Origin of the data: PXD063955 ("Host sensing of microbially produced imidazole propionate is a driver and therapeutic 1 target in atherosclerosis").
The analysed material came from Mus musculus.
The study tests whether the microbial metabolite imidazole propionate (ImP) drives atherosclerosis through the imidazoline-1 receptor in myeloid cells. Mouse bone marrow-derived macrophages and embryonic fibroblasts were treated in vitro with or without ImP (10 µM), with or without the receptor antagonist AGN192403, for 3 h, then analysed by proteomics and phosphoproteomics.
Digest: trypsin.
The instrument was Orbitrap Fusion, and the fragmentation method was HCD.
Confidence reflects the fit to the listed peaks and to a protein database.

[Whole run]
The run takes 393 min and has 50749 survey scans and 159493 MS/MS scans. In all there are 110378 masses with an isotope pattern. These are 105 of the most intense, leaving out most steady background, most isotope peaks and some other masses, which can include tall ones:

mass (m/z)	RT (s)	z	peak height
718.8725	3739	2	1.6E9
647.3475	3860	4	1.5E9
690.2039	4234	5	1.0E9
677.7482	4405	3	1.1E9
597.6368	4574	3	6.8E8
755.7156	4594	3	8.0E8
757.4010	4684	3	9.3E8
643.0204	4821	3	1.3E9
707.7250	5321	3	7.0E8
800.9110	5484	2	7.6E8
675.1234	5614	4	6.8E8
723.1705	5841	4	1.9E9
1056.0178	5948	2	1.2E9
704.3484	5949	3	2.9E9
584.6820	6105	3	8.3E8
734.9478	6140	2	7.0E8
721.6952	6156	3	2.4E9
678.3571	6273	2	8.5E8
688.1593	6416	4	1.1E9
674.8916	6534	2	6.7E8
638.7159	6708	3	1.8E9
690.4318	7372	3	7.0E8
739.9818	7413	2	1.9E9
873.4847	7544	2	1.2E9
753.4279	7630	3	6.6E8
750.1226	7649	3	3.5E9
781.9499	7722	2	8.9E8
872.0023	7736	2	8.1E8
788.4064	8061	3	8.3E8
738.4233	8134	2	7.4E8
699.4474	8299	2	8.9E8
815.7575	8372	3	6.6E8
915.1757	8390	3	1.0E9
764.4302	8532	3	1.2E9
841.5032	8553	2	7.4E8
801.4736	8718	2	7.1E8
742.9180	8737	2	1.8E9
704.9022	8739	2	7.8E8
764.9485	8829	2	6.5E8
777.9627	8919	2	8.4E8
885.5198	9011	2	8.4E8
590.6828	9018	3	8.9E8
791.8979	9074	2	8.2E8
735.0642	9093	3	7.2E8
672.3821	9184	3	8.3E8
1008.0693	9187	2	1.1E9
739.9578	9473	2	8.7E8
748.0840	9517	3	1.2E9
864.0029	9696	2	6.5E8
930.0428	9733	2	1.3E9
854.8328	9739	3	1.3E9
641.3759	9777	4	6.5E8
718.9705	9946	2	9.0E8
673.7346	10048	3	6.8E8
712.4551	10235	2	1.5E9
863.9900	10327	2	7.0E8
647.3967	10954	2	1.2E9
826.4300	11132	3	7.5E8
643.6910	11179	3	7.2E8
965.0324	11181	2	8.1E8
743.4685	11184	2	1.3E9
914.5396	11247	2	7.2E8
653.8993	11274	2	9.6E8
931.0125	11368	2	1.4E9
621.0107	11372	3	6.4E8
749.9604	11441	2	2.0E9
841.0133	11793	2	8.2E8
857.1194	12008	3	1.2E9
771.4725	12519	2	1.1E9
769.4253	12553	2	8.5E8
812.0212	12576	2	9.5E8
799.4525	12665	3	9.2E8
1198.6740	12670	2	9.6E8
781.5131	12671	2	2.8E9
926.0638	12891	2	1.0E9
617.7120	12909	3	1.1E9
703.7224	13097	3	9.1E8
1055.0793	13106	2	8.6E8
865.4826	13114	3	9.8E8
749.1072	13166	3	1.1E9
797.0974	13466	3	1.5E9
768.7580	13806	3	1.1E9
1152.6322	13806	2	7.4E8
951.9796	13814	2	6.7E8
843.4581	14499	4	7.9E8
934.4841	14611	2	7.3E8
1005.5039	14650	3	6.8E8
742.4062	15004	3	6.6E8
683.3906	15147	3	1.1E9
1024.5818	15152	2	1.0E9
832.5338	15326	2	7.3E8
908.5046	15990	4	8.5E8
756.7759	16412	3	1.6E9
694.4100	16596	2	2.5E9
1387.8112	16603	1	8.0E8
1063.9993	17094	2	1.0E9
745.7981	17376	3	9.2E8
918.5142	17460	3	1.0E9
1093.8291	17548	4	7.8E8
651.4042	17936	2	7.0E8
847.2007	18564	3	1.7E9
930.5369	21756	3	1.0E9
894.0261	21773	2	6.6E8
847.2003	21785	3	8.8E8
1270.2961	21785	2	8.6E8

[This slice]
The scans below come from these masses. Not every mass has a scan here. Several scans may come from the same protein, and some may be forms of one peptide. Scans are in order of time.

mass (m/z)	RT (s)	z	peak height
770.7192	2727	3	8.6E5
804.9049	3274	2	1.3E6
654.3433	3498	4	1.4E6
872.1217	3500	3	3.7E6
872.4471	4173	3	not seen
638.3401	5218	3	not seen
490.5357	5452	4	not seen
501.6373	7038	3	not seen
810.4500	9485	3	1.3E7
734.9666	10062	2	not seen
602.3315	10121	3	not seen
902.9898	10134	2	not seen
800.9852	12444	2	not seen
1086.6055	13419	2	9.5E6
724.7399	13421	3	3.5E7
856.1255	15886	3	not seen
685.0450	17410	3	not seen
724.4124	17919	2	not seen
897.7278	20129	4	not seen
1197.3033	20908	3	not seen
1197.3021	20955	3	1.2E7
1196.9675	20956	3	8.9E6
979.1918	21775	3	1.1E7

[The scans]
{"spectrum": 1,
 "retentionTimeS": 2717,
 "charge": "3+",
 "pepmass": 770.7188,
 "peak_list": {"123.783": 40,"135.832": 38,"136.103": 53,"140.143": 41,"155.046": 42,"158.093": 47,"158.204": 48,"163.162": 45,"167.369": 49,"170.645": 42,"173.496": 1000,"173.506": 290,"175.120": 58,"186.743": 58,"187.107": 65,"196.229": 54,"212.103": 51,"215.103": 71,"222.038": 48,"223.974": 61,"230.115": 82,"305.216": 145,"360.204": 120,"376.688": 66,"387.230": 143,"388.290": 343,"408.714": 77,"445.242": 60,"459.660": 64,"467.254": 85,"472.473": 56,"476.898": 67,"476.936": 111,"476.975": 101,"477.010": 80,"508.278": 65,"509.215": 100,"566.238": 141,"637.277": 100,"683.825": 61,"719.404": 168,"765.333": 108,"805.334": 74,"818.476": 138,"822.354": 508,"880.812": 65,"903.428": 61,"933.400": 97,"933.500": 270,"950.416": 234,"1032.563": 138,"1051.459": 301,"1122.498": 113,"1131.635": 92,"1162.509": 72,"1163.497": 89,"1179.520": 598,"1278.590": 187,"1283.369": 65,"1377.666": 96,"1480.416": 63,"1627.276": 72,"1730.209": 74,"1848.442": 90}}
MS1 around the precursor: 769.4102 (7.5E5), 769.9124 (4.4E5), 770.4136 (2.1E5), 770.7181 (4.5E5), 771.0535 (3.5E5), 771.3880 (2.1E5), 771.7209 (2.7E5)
Top candidate: DGNK[+304.2071]VDVVGATQGQAGSC[+57.0215]SR
Conf.: high, 99%
Not ruled out: none
Protein: Eukaryotic translation initiation factor 4B (Eif4b, Q8BGD9)
Peak annotations: 1179.520 [y12] | 822.354 [y8] | 1051.459 [y10] | 933.500 [b6] | 950.416 [y9] | 1278.590 [y13] | 719.404 [b4] | 305.216 [intact tag] | 566.238 [y5] | 818.476 [b5] | 1032.563 [b7] | 360.204 [b4(2+)] | 1122.498 [y11] | 765.333 [y7] | 509.215 [y4] | 637.277 [y6] | 1377.666 [y14] | 1131.635 [b8] | 467.254 [b6(2+)] | 230.115 [internal-TQ] | 805.334 [y8-NH3] | 215.103 [internal-VD] | 187.107 [internal-VD-CO] | 508.278 [b7-NH3(2+)] | 175.120 [y1] | 212.103 [internal-TQ-H2O] | 158.093 [y1-NH3] | 155.046 [b2-H2O]

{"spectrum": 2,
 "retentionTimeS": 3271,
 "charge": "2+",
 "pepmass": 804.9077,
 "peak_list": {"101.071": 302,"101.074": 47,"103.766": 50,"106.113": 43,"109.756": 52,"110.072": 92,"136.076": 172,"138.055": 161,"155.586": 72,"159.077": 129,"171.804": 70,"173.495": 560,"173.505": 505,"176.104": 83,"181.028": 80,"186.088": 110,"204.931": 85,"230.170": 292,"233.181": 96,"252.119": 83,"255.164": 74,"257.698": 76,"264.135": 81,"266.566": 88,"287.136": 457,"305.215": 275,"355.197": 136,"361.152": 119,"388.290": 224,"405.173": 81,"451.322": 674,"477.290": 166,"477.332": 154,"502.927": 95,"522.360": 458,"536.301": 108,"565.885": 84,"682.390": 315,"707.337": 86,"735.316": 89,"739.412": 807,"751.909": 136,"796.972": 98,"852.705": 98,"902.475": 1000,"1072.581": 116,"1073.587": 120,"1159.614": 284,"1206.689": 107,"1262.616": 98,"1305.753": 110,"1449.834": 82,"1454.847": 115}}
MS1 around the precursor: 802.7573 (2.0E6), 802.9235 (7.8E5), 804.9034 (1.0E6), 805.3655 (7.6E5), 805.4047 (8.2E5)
Top candidate: TGQYSGIYGC[+57.0215]AK[+304.2071]
Conf.: high, 99%
Not ruled out: none
Protein: Mitochondrial adenyl nucleotide antiporter SLC25A24 (Slc25a24, Q8BMD8)
Peak annotations: 902.475 [y5] | 739.412 [y4] | 451.322 [y1] | 522.360 [y2] | 287.136 [b3] | 682.390 [y3] | 101.071 [Imm-Q] | 1159.614 [y8] | 305.215 [intact tag] | 136.076 [Imm-Y] | 159.077 [b2] | 1073.587 [y7 isotope] | 1072.581 [y7] | 186.088 [internal-GQ] | 707.337 [b7]

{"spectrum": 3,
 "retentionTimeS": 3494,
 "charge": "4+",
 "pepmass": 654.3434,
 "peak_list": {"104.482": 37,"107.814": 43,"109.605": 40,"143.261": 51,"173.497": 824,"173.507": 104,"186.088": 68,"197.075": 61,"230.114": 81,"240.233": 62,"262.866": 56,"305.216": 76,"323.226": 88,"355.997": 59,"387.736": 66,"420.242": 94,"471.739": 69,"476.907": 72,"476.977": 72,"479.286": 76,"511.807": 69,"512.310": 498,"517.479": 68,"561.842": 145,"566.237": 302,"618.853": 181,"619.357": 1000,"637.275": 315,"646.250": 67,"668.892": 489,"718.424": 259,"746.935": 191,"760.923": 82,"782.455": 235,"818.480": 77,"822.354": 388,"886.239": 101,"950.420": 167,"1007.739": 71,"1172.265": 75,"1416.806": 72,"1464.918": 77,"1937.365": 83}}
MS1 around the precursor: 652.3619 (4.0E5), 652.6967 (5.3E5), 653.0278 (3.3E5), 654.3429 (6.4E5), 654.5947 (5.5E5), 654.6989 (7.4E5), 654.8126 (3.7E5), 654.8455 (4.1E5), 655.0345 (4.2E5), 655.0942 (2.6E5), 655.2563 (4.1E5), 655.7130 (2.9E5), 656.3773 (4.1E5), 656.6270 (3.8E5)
Relative to scan 1, the neutral mass is about 304.21 Da heavier. Recurring here: that scan's y5, y6, y8 and y9. Shifted by that mass, divided by the ion's charge: that scan's b4(2+) to 512.310, b6(2+) to 619.357.
Top candidate: [+304.2071]-DGNK[+304.2071]VDVVGATQGQAGSC[+57.0215]SR
Conf.: high, 99%
Not ruled out: none
Protein: Eukaryotic translation initiation factor 4B (Eif4b, Q8BGD9)
Peak annotations: 619.357 [b6(2+)] | 512.310 [b4(2+)] | 668.892 [b7(2+)] | 822.354 [y8] | 637.275 [y6] | 566.237 [y5] | 718.424 [b8(2+)] | 782.455 [b10(2+)] | 746.935 [b9(2+)] | 950.420 [y9] | 561.842 [b5(2+)] | 420.242 [b1] | 230.114 [internal-TQ] | 305.216 [intact tag] | 186.088 [internal-QG]

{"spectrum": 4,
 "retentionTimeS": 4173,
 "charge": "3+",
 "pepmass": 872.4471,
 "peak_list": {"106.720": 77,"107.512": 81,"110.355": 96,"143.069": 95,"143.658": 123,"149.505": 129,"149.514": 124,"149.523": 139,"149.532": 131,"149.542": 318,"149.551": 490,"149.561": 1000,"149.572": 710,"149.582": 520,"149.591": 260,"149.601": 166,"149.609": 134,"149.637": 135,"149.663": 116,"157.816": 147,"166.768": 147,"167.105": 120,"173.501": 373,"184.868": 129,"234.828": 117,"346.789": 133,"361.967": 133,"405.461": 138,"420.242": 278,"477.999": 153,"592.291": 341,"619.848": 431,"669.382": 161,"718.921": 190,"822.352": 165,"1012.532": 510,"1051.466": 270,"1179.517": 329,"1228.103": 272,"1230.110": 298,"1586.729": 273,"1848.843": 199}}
Compared with scan 3, this peptide measures about 0.97 Da heavier. The peaks in common include that scan's b1 and y8. Shifted by that mass, divided by the ion's charge: that scan's b6(2+) to 619.848, b7(2+) to 669.382, b8(2+) to 718.921.
Top candidate: [+304.2071]-DGN[+0.9840]K[+304.2071]VDVVGATQGQAGSC[+57.0215]SR
Conf.: fairly high, 90%
Not ruled out: none
Protein: Eukaryotic translation initiation factor 4B (Eif4b, Q8BGD9)
Peak annotations: 1012.532 [y17(2+)] | 619.848 [b6(2+)] | 592.291 [b3] | 1179.517 [y12] | 420.242 [b1] | 1051.466 [y10] | 718.921 [b8(2+)] | 822.352 [y8] | 669.382 [b7(2+)]

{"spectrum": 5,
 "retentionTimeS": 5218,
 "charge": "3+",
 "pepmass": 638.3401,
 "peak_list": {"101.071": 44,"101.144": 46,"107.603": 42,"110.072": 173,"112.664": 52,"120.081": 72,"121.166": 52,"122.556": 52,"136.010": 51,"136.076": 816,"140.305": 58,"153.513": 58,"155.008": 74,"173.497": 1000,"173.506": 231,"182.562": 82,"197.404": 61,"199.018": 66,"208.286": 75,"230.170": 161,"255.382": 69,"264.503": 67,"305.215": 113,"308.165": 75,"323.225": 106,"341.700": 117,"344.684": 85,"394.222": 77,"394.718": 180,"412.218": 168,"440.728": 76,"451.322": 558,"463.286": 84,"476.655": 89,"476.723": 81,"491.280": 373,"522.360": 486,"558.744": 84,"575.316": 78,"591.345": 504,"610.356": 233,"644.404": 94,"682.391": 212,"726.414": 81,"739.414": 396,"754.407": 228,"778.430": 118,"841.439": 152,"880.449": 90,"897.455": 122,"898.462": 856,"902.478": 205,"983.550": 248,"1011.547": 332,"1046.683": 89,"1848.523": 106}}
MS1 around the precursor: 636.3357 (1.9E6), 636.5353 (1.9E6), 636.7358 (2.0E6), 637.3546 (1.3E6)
Relative to scan 2, this peptide measures about 304.20 Da heavier. Recurring here: scan 2's y1, y2, y3, y4 and y5. Moved by the same mass: that scan's b2 to 463.286, b3 to 591.345, b7 to 1011.547.
Top candidate: [+304.2071]-TGQYSGIYGC[+57.0215]AK[+304.2071]
Conf.: high, 99%
Not ruled out: none
Protein: Mitochondrial adenyl nucleotide antiporter SLC25A24 (Slc25a24, Q8BMD8)
Peak annotations: 898.462 [b6] | 136.076 [Imm-Y] | 451.322 [y1] | 591.345 [b3] | 522.360 [y2] | 739.414 [y4] | 1011.547 [b7] | 983.550 [a7] | 754.407 [b4] | 682.391 [y3] | 902.478 [y5] | 841.439 [b5] | 341.700 [y3(2+)] | 305.215 [intact tag] | 880.449 [b6-H2O] | 463.286 [b2] | 726.414 [a4] | 101.071 [Imm-Q]

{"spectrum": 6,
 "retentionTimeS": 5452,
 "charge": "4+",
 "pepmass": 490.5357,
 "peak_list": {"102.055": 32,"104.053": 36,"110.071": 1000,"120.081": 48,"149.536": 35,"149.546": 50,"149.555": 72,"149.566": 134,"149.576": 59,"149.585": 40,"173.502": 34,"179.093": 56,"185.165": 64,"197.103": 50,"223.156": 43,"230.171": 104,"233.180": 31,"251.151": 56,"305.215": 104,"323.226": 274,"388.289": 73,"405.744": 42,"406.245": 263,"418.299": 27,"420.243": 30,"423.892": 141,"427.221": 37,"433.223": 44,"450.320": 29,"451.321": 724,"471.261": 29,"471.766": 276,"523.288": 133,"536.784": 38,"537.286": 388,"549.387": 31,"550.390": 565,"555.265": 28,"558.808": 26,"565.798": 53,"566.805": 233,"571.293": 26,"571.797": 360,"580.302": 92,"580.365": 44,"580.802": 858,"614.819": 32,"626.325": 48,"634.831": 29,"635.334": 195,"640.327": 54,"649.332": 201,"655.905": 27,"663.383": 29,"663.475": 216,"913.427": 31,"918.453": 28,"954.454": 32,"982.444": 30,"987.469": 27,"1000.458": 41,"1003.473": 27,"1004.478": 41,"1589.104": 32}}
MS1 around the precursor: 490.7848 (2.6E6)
Top candidate: no confident match

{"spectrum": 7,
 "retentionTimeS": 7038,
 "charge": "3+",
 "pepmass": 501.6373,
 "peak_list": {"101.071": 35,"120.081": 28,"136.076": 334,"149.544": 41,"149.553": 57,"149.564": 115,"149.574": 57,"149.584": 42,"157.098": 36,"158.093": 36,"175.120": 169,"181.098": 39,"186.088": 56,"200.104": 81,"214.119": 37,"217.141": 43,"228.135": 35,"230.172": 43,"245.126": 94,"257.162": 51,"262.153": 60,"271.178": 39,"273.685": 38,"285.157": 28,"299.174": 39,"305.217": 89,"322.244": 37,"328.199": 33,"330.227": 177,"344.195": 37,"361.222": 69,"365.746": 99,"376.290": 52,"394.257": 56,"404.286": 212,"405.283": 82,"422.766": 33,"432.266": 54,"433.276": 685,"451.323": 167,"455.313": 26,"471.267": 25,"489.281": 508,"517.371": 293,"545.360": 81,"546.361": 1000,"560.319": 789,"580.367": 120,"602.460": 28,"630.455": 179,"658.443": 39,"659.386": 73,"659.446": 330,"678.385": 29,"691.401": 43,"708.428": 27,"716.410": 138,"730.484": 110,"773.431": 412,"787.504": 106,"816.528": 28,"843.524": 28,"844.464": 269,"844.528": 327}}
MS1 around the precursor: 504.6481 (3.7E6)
Top candidate: [+304.2071]-QLLAGGVAGAVSR
Conf.: high, 99%
Not ruled out: none
Protein: Mitochondrial adenyl nucleotide antiporter SLC25A24 (Slc25a24, Q8BMD8)
Peak annotations: 546.361 [b2] | 560.319 [y6] | 433.276 [b1] | 489.281 [y5] | 773.431 [y9] | 659.446 [b3] | 844.528 [b6] | 844.464 [y10] | 175.120 [y1] | 716.410 [y8] | 730.484 [b4] | 787.504 [b5] | 245.126 [y2-NH3] | 305.217 [intact tag] | 405.283 [a1] | 200.104 [internal-AGA] | 659.386 [y7] | 361.222 [y3] | 262.153 [y2] | 186.088 [internal-AGG] | 299.174 [internal-LAGG] | 214.119 [internal-GGV] | 344.195 [y3-NH3] | 157.098 [internal-GV] | 158.093 [y1-NH3] | 228.135 [internal-GVA] | 101.071 [Imm-Q] | 816.528 [a6] | 285.157 [internal-AGGV] | 471.267 [y5-H2O]

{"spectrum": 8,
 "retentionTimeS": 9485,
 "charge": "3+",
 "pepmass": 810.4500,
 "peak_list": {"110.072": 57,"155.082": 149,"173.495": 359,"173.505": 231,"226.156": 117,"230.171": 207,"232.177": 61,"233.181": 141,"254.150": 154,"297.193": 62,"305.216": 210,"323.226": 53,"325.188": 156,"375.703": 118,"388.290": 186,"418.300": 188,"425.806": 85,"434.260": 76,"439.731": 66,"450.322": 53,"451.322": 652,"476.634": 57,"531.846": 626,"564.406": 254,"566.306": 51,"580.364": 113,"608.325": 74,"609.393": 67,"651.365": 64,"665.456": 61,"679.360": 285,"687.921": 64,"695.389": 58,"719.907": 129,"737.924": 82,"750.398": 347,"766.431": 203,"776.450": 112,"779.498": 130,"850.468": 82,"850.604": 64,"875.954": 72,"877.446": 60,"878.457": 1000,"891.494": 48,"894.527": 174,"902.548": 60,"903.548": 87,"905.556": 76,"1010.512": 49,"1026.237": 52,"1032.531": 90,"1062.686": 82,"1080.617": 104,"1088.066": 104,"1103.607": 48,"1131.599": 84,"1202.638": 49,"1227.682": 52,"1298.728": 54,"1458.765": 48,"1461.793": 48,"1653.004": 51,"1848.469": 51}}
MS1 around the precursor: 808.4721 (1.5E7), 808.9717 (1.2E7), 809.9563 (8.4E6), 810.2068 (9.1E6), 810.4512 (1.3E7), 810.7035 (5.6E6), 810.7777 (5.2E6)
Top candidate: [+304.2071]-ESSAAQPGVAFSVDNTIK[+304.2071]
Conf.: fairly high, 90%
Not ruled out: none
Protein: Leucine-rich repeat protein SHOC-2 (Shoc2, O88520)
Peak annotations: 878.457 [b6] | 451.322 [y1] | 750.398 [b5] | 679.360 [b4] | 564.406 [y2] | 305.216 [intact tag] | 894.527 [y5] | 325.188 [internal-PGVA] | 254.150 [internal-PGV] | 155.082 [internal-PG] | 779.498 [y4] | 1080.617 [y7] | 1032.531 [b8] | 1131.599 [b9] | 434.260 [b1] | 608.325 [b3] | 651.365 [a4] | 665.456 [y3] | 1298.728 [y9] | 1202.638 [b10] | 1103.607 [a9]

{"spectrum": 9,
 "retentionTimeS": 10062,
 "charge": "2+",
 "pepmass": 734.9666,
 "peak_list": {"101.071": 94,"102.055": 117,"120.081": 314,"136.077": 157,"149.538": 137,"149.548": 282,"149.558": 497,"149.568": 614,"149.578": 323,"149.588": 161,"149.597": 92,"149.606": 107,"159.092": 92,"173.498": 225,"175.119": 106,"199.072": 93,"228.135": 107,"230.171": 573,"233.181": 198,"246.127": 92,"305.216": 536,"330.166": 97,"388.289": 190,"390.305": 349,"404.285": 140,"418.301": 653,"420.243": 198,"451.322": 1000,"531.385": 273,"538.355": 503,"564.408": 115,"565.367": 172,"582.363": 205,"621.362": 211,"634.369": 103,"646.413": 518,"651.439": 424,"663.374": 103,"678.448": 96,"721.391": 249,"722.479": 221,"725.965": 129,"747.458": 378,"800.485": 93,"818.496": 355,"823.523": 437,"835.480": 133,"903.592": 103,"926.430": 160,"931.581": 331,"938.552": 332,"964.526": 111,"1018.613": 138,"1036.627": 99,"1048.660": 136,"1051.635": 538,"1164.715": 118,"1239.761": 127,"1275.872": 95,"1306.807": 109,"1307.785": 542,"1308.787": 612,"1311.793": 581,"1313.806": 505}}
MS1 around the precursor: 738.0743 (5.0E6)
Top candidate: [+304.2071]-ILDTALSK[+304.2071]
Conf.: high, 99%
Not ruled out: none
Protein: Porphobilinogen deaminase (Hmbs, P22907)
Peak annotations: 451.322 [y1] | 418.301 [b1] | 1051.635 [y7] | 305.216 [intact tag] | 646.413 [b3] | 538.355 [y2] | 823.523 [y5] | 651.439 [y3] | 747.458 [b4] | 818.496 [b5] | 390.305 [a1] | 938.552 [y6] | 931.581 [b6] | 531.385 [b2] | 722.479 [y4] | 1018.613 [b7] | 725.965 [precursor-H2O(2+)] | 903.592 [a6] | 330.166 [internal-LDT] | 800.485 [b5-H2O]

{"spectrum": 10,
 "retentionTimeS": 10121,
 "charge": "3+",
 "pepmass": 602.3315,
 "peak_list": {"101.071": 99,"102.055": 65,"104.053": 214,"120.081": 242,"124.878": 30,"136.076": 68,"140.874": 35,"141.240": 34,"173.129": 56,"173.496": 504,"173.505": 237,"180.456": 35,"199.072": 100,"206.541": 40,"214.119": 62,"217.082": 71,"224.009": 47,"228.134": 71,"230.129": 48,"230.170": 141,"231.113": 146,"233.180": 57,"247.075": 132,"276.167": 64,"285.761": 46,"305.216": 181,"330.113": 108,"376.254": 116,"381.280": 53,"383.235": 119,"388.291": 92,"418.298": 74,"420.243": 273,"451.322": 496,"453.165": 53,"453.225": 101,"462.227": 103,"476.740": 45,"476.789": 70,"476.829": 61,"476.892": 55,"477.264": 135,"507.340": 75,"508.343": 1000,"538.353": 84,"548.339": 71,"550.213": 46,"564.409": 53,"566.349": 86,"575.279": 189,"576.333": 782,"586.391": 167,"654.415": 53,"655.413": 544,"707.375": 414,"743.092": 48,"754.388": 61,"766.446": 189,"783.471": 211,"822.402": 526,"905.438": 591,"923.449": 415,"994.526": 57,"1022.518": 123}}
Top candidate: [+304.2071]-N[+0.9840]GVMDTVQFGK[+304.2071]
Conf.: high, 99%
Not ruled out: none
Protein: MICOS complex subunit Mic27 (Apool, Q78IK4)
Peak annotations: 508.343 [y2] | 576.333 [b3] | 905.438 [b6-H2O] | 655.413 [y3] | 822.402 [b5] | 451.322 [y1] | 923.449 [b6] | 707.375 [b4] | 420.243 [b1] | 120.081 [Imm-F] | 104.053 [Imm-M] | 783.471 [y4] | 766.446 [y4-NH3] | 305.216 [intact tag] | 477.264 [b2] | 247.075 [internal-MD] | 1022.518 [b7] | 199.072 [internal-DT-H2O] | 101.071 [Imm-Q] | 217.082 [internal-DT] | 228.134 [internal-VQ] | 548.339 [a3] | 994.526 [a7]

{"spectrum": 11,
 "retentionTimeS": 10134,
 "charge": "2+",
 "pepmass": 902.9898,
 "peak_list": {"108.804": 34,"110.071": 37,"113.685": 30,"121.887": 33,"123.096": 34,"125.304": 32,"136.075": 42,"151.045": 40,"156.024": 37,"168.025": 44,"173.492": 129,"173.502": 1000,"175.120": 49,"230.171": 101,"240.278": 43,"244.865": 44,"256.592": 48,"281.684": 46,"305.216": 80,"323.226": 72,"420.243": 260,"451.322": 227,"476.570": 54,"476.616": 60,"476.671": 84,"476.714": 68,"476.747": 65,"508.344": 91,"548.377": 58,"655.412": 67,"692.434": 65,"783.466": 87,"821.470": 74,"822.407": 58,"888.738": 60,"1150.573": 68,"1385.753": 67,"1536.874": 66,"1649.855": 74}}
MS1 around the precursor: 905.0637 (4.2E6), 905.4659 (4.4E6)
Same neutral mass as scan 10, at another charge and at about the same time. The peaks in common include that scan's b1, b5, y1, y2, y3 and y4.
Top candidate: [+304.2071]-N[+0.9840]GVMDTVQFGK[+304.2071]
Conf.: high, 99%
Not ruled out: none
Protein: MICOS complex subunit Mic27 (Apool, Q78IK4)
Peak annotations: 420.243 [b1] | 451.322 [y1] | 508.344 [y2] | 783.466 [y4] | 305.216 [intact tag] | 1150.573 [b8] | 655.412 [y3] | 1385.753 [y10] | 822.407 [b5]

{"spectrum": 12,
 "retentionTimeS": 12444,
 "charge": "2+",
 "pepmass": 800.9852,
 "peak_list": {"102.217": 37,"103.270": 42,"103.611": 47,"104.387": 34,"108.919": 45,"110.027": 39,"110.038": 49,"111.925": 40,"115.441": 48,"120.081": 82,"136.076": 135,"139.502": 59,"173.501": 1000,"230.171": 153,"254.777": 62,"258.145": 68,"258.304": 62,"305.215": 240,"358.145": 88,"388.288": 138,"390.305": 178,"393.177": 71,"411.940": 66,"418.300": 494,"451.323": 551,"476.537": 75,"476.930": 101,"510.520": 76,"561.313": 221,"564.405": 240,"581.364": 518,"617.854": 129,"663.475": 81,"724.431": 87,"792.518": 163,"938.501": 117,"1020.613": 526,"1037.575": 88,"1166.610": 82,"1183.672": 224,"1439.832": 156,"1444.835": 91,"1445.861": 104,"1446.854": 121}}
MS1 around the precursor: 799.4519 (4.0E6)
Top candidate: [+304.2071]-IYPMEVLK[+304.2071]
Conf.: high, 99%
Not ruled out: none
Protein: Mitochondrial adenyl nucleotide antiporter SLC25A24 (Slc25a24, Q8BMD8) (or a close relative)
Peak annotations: 451.323 [y1] | 1020.613 [y6] | 581.364 [b2] | 418.300 [b1] | 305.215 [intact tag] | 564.405 [y2] | 1183.672 [y7] | 390.305 [a1] | 792.518 [y4] | 136.076 [Imm-Y] | 938.501 [b5] | 1037.575 [b6] | 358.145 [internal-PME] | 663.475 [y3]

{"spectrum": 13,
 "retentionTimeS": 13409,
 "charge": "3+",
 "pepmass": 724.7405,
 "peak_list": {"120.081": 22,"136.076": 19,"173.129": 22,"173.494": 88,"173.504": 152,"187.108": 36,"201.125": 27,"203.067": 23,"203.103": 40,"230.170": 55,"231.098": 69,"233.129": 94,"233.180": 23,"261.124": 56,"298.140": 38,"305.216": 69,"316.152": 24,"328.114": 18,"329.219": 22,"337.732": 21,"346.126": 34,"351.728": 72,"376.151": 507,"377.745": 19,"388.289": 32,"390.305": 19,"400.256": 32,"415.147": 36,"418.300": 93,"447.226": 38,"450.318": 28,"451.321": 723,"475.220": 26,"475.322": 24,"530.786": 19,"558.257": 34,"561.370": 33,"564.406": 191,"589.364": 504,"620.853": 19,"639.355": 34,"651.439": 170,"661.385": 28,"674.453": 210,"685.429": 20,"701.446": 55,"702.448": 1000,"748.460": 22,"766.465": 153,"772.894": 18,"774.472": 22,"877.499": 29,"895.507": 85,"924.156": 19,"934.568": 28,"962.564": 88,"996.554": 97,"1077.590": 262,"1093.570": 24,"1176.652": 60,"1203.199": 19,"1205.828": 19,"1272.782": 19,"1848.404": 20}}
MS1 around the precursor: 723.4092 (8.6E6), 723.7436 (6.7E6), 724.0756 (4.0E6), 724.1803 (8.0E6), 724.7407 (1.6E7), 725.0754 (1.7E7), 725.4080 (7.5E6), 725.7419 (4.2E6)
Top candidate: [+304.2071]-LGNLPYDVTEDSIK[+304.2071]
Conf.: high, 99%
Not ruled out: none
Protein: Eukaryotic translation initiation factor 4B (Eif4b, Q8BGD9)
Peak annotations: 702.448 [b4] | 451.321 [y1] | 376.151 [internal-PYD] | 589.364 [b3] | 1077.590 [b7] | 674.453 [a4] | 564.406 [y2] | 651.439 [y3] | 766.465 [y4] | 996.554 [y6] | 233.129 [internal-PY-CO] | 418.300 [b1] | 962.564 [b6] | 895.507 [y5] | 231.098 [internal-TE] | 305.216 [intact tag] | 1176.652 [b8] | 261.124 [internal-PY] | 203.103 [internal-TE-CO] | 298.140 [internal-DVT-H2O] | 346.126 [internal-TED] | 561.370 [a3] | 877.499 [y5-H2O] | 934.568 [a6] | 201.125 [internal-VT] | 475.220 [internal-PYDV] | 316.152 [internal-DVT] | 475.322 [b2] | 203.067 [internal-DS] | 173.129 [internal-VT-CO] | 748.460 [y4-H2O] | 685.429 [b4-NH3] | 390.305 [a1] | 136.076 [Imm-Y] | 328.114 [internal-TED-H2O]

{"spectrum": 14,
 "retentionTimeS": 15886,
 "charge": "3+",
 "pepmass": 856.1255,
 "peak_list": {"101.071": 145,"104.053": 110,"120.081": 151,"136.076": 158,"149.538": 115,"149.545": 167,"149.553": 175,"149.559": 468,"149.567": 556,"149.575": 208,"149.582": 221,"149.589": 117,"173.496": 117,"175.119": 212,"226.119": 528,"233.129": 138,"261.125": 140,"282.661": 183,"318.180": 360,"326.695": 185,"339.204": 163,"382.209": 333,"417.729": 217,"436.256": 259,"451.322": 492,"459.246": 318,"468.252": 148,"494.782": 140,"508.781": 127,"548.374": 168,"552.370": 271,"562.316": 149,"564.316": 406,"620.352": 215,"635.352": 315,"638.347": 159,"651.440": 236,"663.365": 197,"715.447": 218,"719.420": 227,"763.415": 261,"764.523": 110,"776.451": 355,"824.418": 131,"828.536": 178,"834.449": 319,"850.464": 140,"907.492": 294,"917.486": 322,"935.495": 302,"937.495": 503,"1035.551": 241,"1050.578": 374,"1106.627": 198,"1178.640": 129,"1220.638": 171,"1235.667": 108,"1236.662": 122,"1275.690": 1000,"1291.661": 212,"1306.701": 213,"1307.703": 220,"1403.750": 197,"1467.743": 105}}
Top candidate: [+304.2071]-MQAQATVEGAPQLSMVGLFQR
Conf.: fairly high, 90%
Not ruled out: none
Protein: Mitochondrial adenyl nucleotide antiporter SLC25A24 (Slc25a24, Q8BMD8)
Peak annotations: 1275.690 [y11] | 226.119 [internal-GAP] | 937.495 [y8] | 564.316 [b2] | 1050.578 [y9] | 318.180 [internal-GLF] | 917.486 [b6-H2O] | 834.449 [b5] | 635.352 [b3] | 935.495 [b6] | 763.415 [b4] | 436.256 [b1] | 719.420 [y6] | 620.352 [y5] | 1291.661 [b10] | 175.119 [y1] | 1403.750 [y13] | 1220.638 [b9] | 339.204 [internal-PQL] | 638.347 [y11(2+)] | 120.081 [Imm-F] | 101.071 [Imm-Q] | 850.464 [y7] | 1178.640 [y10] | 104.053 [Imm-M]

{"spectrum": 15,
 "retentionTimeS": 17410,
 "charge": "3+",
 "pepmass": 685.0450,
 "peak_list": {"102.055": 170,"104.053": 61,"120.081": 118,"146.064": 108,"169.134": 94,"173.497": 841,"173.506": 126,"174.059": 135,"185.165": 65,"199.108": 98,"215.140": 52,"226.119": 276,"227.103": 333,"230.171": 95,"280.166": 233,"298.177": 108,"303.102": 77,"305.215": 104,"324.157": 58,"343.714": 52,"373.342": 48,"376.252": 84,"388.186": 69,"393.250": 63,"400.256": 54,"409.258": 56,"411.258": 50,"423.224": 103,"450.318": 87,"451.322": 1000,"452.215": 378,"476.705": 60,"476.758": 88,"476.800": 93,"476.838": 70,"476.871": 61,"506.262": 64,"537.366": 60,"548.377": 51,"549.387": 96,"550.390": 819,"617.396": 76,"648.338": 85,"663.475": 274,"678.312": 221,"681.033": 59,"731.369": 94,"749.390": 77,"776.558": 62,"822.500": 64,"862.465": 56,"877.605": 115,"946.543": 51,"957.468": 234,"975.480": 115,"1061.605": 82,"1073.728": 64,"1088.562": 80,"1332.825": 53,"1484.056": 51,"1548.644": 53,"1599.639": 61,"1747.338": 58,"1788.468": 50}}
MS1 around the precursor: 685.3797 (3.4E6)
Top candidate: [+42.0106]-MEPEPQPEPVTLLVK[+304.2071]
Conf.: high, 99%
Not ruled out: none
Protein: Homocysteine-responsive endoplasmic reticulum-resident ubiquitin-like domain member 1 protein (Herpud1, Q9JJK5)
Peak annotations: 451.322 [y1] | 550.390 [y2] | 452.215 [internal-PEPQ] | 663.475 [y3] | 280.166 [internal-PVT-H2O] | 678.312 [internal-PEPQPE] | 102.055 [Imm-E] | 174.059 [b1] | 877.605 [y5] | 146.064 [a1] | 298.177 [internal-PVT] | 305.215 [intact tag] | 423.224 [internal-PEPV] | 648.338 [internal-PQPEPV] | 303.102 [b2] | 1073.728 [y7] | 776.558 [y4] | 104.053 [Imm-M] | 537.366 [y7(2+)] | 324.157 [internal-PEP] | 411.258 [internal-PVTL]

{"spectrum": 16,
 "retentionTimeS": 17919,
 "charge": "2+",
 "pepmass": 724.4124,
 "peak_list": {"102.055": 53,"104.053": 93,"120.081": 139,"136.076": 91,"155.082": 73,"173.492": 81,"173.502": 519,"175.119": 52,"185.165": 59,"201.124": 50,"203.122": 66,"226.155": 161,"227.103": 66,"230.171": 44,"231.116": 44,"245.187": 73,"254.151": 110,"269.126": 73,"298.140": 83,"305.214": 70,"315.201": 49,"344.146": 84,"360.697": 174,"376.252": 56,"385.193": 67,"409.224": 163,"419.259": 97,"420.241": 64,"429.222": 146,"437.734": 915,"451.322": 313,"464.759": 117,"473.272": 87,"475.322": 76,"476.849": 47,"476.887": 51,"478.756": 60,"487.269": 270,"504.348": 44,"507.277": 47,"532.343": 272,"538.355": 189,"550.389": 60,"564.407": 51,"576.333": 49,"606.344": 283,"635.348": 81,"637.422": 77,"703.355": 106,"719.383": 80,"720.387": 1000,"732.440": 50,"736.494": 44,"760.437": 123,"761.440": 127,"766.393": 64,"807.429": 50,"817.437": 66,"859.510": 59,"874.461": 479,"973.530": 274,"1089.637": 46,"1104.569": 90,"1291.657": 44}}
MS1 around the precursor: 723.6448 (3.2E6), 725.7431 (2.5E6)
Top candidate: [+304.2071]-DSVNPGVMVLL
Conf.: high, 99%
Not ruled out: none
Protein: Mitochondrial adenyl nucleotide antiporter SLC25A24 (Slc25a24, Q8BMD8)
Peak annotations: 720.387 [b4] | 874.461 [b6] | 606.344 [b3] | 973.530 [b7] | 254.151 [internal-PGV] | 703.355 [b4-NH3] | 104.053 [Imm-M] | 1104.569 [b8] | 269.126 [internal-NPG] | 245.187 [y2] | 305.214 [intact tag] | 385.193 [internal-PGVM] | 817.437 [b5] | 420.241 [b1] | 507.277 [b2]

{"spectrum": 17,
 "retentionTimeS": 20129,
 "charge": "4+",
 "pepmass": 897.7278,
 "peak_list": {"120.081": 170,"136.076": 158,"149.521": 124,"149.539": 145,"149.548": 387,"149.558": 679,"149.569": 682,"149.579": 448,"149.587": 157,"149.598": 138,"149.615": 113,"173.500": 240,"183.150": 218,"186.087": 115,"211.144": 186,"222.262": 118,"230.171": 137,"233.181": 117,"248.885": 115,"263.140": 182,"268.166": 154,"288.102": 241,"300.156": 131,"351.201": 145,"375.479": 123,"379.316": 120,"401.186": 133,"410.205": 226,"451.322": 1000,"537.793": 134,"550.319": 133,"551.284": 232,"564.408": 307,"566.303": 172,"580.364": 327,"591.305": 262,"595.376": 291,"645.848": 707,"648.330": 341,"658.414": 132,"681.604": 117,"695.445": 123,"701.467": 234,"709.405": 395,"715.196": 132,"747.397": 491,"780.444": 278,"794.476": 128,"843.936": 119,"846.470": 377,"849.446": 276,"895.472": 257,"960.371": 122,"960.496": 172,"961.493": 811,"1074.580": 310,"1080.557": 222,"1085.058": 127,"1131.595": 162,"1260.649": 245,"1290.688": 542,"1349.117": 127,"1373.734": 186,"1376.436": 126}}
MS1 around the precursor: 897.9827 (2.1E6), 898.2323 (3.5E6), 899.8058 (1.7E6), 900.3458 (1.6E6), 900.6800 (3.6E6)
Top candidate: [+304.2071]-NGDGVVDIGELQQGLQSLGIPLGQDAEEK[+304.2071]
Conf.: high, 99%
Not ruled out: none
Protein: Mitochondrial adenyl nucleotide antiporter SLC25A24 (Slc25a24, Q8BMD8)
Peak annotations: 451.322 [y1] | 961.493 [b7] | 645.848 [y9(2+)] | 1290.688 [y9] | 747.397 [b5] | 709.405 [y3] | 846.470 [b6] | 648.330 [b4] | 580.364 [y2] | 1074.580 [b8] | 780.444 [y4] | 591.305 [b3] | 895.472 [y5] | 1260.649 [b10] | 1080.557 [y7] | 183.150 [internal-IP-CO] | 1373.734 [b11] | 211.144 [internal-IP] | 1131.595 [b9] | 268.166 [internal-GIP] | 300.156 [internal-IGE] | 186.087 [internal-QG]

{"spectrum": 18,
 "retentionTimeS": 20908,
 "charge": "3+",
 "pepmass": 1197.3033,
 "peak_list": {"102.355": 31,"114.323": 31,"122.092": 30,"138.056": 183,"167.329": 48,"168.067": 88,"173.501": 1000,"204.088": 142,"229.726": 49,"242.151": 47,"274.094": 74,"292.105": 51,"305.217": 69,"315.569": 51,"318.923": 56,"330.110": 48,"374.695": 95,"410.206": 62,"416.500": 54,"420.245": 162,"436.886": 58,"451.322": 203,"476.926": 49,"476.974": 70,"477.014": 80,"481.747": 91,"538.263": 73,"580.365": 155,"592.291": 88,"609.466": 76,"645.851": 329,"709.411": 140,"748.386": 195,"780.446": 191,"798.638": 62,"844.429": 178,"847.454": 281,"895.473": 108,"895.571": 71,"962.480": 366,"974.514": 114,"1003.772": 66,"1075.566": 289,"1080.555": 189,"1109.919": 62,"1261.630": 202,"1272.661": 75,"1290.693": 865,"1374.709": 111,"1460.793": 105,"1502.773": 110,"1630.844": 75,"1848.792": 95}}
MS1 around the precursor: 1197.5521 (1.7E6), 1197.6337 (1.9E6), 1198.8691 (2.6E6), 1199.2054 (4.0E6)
Top candidate: [+304.2071]-N[+0.9840]GDGVVDIGELQQGLQSLGIPLGQDAEEK[+304.2071] isolated at M+1
Conf.: fairly high, 90%
Not ruled out: none
Protein: Mitochondrial adenyl nucleotide antiporter SLC25A24 (Slc25a24, Q8BMD8)
Peak annotations: 1290.693 [y9] | 962.480 [b7] | 645.851 [y9(2+)] | 1075.566 [b8] | 847.454 [b6] | 451.322 [y1] | 1261.630 [b10] | 748.386 [b5] | 780.446 [y4] | 1080.555 [y7] | 420.245 [b1] | 580.365 [y2] | 709.411 [y3] | 1374.709 [b11] | 1502.773 [b12] | 895.473 [y5] | 1460.793 [y11] | 592.291 [b3] | 1630.844 [b13] | 305.217 [intact tag] | 242.151 [internal-LQ]

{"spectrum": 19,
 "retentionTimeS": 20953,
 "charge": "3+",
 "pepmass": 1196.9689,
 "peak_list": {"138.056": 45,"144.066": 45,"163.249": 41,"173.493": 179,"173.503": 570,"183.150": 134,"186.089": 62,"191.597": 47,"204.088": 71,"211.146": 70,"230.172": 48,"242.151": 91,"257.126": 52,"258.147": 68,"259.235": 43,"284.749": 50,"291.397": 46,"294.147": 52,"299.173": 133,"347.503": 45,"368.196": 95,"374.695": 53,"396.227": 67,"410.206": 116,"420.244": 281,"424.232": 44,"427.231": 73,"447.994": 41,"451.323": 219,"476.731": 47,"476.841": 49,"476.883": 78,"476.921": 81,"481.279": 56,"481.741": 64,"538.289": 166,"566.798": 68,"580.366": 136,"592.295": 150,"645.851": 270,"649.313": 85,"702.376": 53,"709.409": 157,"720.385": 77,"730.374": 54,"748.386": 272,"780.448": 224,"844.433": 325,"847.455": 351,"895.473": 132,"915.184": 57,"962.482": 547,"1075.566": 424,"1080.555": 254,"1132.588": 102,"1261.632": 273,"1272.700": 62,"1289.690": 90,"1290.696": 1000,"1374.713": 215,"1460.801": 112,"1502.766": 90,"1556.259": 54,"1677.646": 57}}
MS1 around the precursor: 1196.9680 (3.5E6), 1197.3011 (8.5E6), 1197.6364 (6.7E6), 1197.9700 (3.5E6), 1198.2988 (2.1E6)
Compared with scan 17, this peptide measures about 1.00 Da heavier. Shared peaks include that scan's y1, y2, y3, y4, y5, y7, y9 and y9(2+). Moved by the same mass: scan 17's b3 to 592.295, b5 to 748.386, b6 to 847.455, b7 to 962.482, b8 to 1075.566.
Top candidate: [+304.2071]-N[+0.9840]GDGVVDIGELQQGLQSLGIPLGQDAEEK[+304.2071]
Conf.: high, 99%
Not ruled out: none
Protein: Mitochondrial adenyl nucleotide antiporter SLC25A24 (Slc25a24, Q8BMD8)
Peak annotations: 1290.696 [y9] | 962.482 [b7] | 1075.566 [b8] | 847.455 [b6] | 420.244 [b1] | 1261.632 [b10] | 748.386 [b5] | 645.851 [y9(2+)] | 1080.555 [y7] | 780.448 [y4] | 451.323 [y1] | 1374.713 [b11] | 709.409 [y3] | 592.295 [b3] | 580.366 [y2] | 183.150 [internal-IP-CO] | 299.173 [internal-QGL] | 895.473 [y5] | 1460.801 [y11] | 1132.588 [b9] | 242.151 [internal-LQ] | 1502.766 [b12] | 649.313 [b4] | 720.385 [a5] | 427.231 [internal-LQQG] | 211.146 [internal-IP] | 258.147 [internal-SLG] | 396.227 [internal-PLGQ] | 186.089 [internal-QG] | 730.374 [b5-H2O] | 257.126 [internal-QQ]

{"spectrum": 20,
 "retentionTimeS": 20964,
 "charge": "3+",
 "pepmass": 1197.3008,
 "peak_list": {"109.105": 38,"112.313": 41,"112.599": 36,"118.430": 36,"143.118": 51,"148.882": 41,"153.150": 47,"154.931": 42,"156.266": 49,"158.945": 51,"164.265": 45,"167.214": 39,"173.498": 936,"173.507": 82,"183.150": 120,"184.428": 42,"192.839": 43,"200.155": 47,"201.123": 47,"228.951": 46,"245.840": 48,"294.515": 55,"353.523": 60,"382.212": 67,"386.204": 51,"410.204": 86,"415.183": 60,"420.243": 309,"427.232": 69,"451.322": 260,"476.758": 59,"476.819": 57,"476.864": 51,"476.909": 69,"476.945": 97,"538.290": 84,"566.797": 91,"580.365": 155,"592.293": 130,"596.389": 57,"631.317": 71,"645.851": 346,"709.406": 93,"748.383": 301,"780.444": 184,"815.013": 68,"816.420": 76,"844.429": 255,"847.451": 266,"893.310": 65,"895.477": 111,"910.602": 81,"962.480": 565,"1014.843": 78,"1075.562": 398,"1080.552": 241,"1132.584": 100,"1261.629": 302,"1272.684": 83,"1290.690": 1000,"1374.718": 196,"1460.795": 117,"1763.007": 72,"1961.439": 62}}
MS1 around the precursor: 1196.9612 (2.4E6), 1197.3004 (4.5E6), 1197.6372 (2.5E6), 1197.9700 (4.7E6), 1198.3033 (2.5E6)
Top candidate: [+304.2071]-N[+0.9840]GDGVVDIGELQQGLQSLGIPLGQDAEEK[+304.2071] isolated at M+1
Conf.: fairly high, 90%
Not ruled out: none
Protein: Mitochondrial adenyl nucleotide antiporter SLC25A24 (Slc25a24, Q8BMD8)
Peak annotations: 1290.690 [y9] | 962.480 [b7] | 1075.562 [b8] | 645.851 [y9(2+)] | 420.243 [b1] | 1261.629 [b10] | 748.383 [b5] | 847.451 [b6] | 451.322 [y1] | 1080.552 [y7] | 1374.718 [b11] | 780.444 [y4] | 580.365 [y2] | 592.293 [b3] | 1460.795 [y11] | 895.477 [y5] | 1132.584 [b9] | 709.406 [y3] | 1272.684 [y9-H2O] | 427.232 [internal-LQQG] | 382.212 [y4-NH3(2+)] | 415.183 [internal-DIGE] | 386.204 [internal-GLQS] | 201.123 [internal-SL]

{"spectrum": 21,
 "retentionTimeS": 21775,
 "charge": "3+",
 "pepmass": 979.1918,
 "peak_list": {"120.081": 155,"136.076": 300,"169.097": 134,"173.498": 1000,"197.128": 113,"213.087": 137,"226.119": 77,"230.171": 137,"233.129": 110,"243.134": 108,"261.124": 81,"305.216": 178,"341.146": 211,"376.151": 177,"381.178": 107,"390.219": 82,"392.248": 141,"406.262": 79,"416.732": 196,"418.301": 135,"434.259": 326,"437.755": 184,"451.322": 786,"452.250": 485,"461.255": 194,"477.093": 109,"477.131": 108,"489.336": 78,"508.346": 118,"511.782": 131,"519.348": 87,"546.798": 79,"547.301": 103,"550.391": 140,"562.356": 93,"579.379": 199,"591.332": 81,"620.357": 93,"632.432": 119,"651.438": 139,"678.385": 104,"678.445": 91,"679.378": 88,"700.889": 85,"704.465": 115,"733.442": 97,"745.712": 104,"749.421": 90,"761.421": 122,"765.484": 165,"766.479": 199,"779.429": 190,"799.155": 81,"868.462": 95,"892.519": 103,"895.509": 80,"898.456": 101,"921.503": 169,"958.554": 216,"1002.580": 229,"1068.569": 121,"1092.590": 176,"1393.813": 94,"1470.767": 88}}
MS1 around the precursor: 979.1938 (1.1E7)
Compared with scan 13, this peptide measures about 763.35 Da heavier. Recurring here: that scan's y1, y3 and y5.
Top candidate: [+304.2071]-SPPYTAFLGNLPYDVTEDSIK[+304.2071]
Conf.: fairly high, 90%
Not ruled out: none
Protein: Eukaryotic translation initiation factor 4B (Eif4b, Q8BGD9)
Peak annotations: 451.322 [y1] | 136.076 [Imm-Y] | 305.216 [intact tag] | 376.151 [internal-PYD] | 921.503 [b6] | 120.081 [Imm-F] | 392.248 [b1] | 651.438 [y3] | 1068.569 [b7] | 749.421 [b4] | 1470.767 [y10] | 895.509 [y5]

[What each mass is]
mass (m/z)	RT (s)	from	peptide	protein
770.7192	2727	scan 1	DGNK[+304.2071]VDVVGATQGQAGSC[+57.0215]SR	Eif4b
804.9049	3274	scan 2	TGQYSGIYGC[+57.0215]AK[+304.2071]	Slc25a24
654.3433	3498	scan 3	[+304.2071]-DGNK[+304.2071]VDVVGATQGQAGSC[+57.0215]SR	Eif4b
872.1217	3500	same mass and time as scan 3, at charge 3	[+304.2071]-DGNK[+304.2071]VDVVGATQGQAGSC[+57.0215]SR	Eif4b
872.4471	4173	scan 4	[+304.2071]-DGN[+0.9840]K[+304.2071]VDVVGATQGQAGSC[+57.0215]SR	Eif4b
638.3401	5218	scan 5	[+304.2071]-TGQYSGIYGC[+57.0215]AK[+304.2071]	Slc25a24
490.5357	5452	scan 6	no label	-
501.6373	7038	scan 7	[+304.2071]-QLLAGGVAGAVSR	Slc25a24
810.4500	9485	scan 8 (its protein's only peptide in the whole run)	[+304.2071]-ESSAAQPGVAFSVDNTIK[+304.2071]	Shoc2 (rests on one peptide)
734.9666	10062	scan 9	[+304.2071]-ILDTALSK[+304.2071]	Hmbs
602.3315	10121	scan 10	[+304.2071]-N[+0.9840]GVMDTVQFGK[+304.2071]	Apool
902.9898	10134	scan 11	[+304.2071]-N[+0.9840]GVMDTVQFGK[+304.2071]	Apool
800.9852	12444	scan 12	[+304.2071]-IYPMEVLK[+304.2071]	Slc25a24 (or a close relative)
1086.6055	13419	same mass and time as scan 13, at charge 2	[+304.2071]-LGNLPYDVTEDSIK[+304.2071]	Eif4b
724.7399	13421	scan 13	[+304.2071]-LGNLPYDVTEDSIK[+304.2071]	Eif4b
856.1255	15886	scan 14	[+304.2071]-MQAQATVEGAPQLSMVGLFQR	Slc25a24
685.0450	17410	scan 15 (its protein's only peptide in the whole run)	[+42.0106]-MEPEPQPEPVTLLVK[+304.2071]	Herpud1 (rests on one peptide)
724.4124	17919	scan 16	[+304.2071]-DSVNPGVMVLL	Slc25a24
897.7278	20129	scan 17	[+304.2071]-NGDGVVDIGELQQGLQSLGIPLGQDAEEK[+304.2071]	Slc25a24
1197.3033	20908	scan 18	[+304.2071]-N[+0.9840]GDGVVDIGELQQGLQSLGIPLGQDAEEK[+304.2071] isolated at M+1	Slc25a24
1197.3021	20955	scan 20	[+304.2071]-N[+0.9840]GDGVVDIGELQQGLQSLGIPLGQDAEEK[+304.2071] isolated at M+1	Slc25a24
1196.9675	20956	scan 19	[+304.2071]-N[+0.9840]GDGVVDIGELQQGLQSLGIPLGQDAEEK[+304.2071]	Slc25a24
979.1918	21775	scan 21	[+304.2071]-SPPYTAFLGNLPYDVTEDSIK[+304.2071]	Eif4b

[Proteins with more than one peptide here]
- Scans 1, 3, 4, 13 and 21: 3 peptides of Eukaryotic translation initiation factor 4B (Eif4b, Q8BGD9). These scans cover residues 93-113 and 526-545 of its 611 residues.
- Scans 2, 5, 7, 12, 14, 16, 17, 18, 19 and 20: 6 peptides of Mitochondrial adenyl nucleotide antiporter SLC25A24 (Slc25a24, Q8BMD8). These scans cover residues 34-62, 197-209, 304-311, 319-330, 377-387 and 411-431 of its 475 residues. 1 of the peptides could also come from a close relative.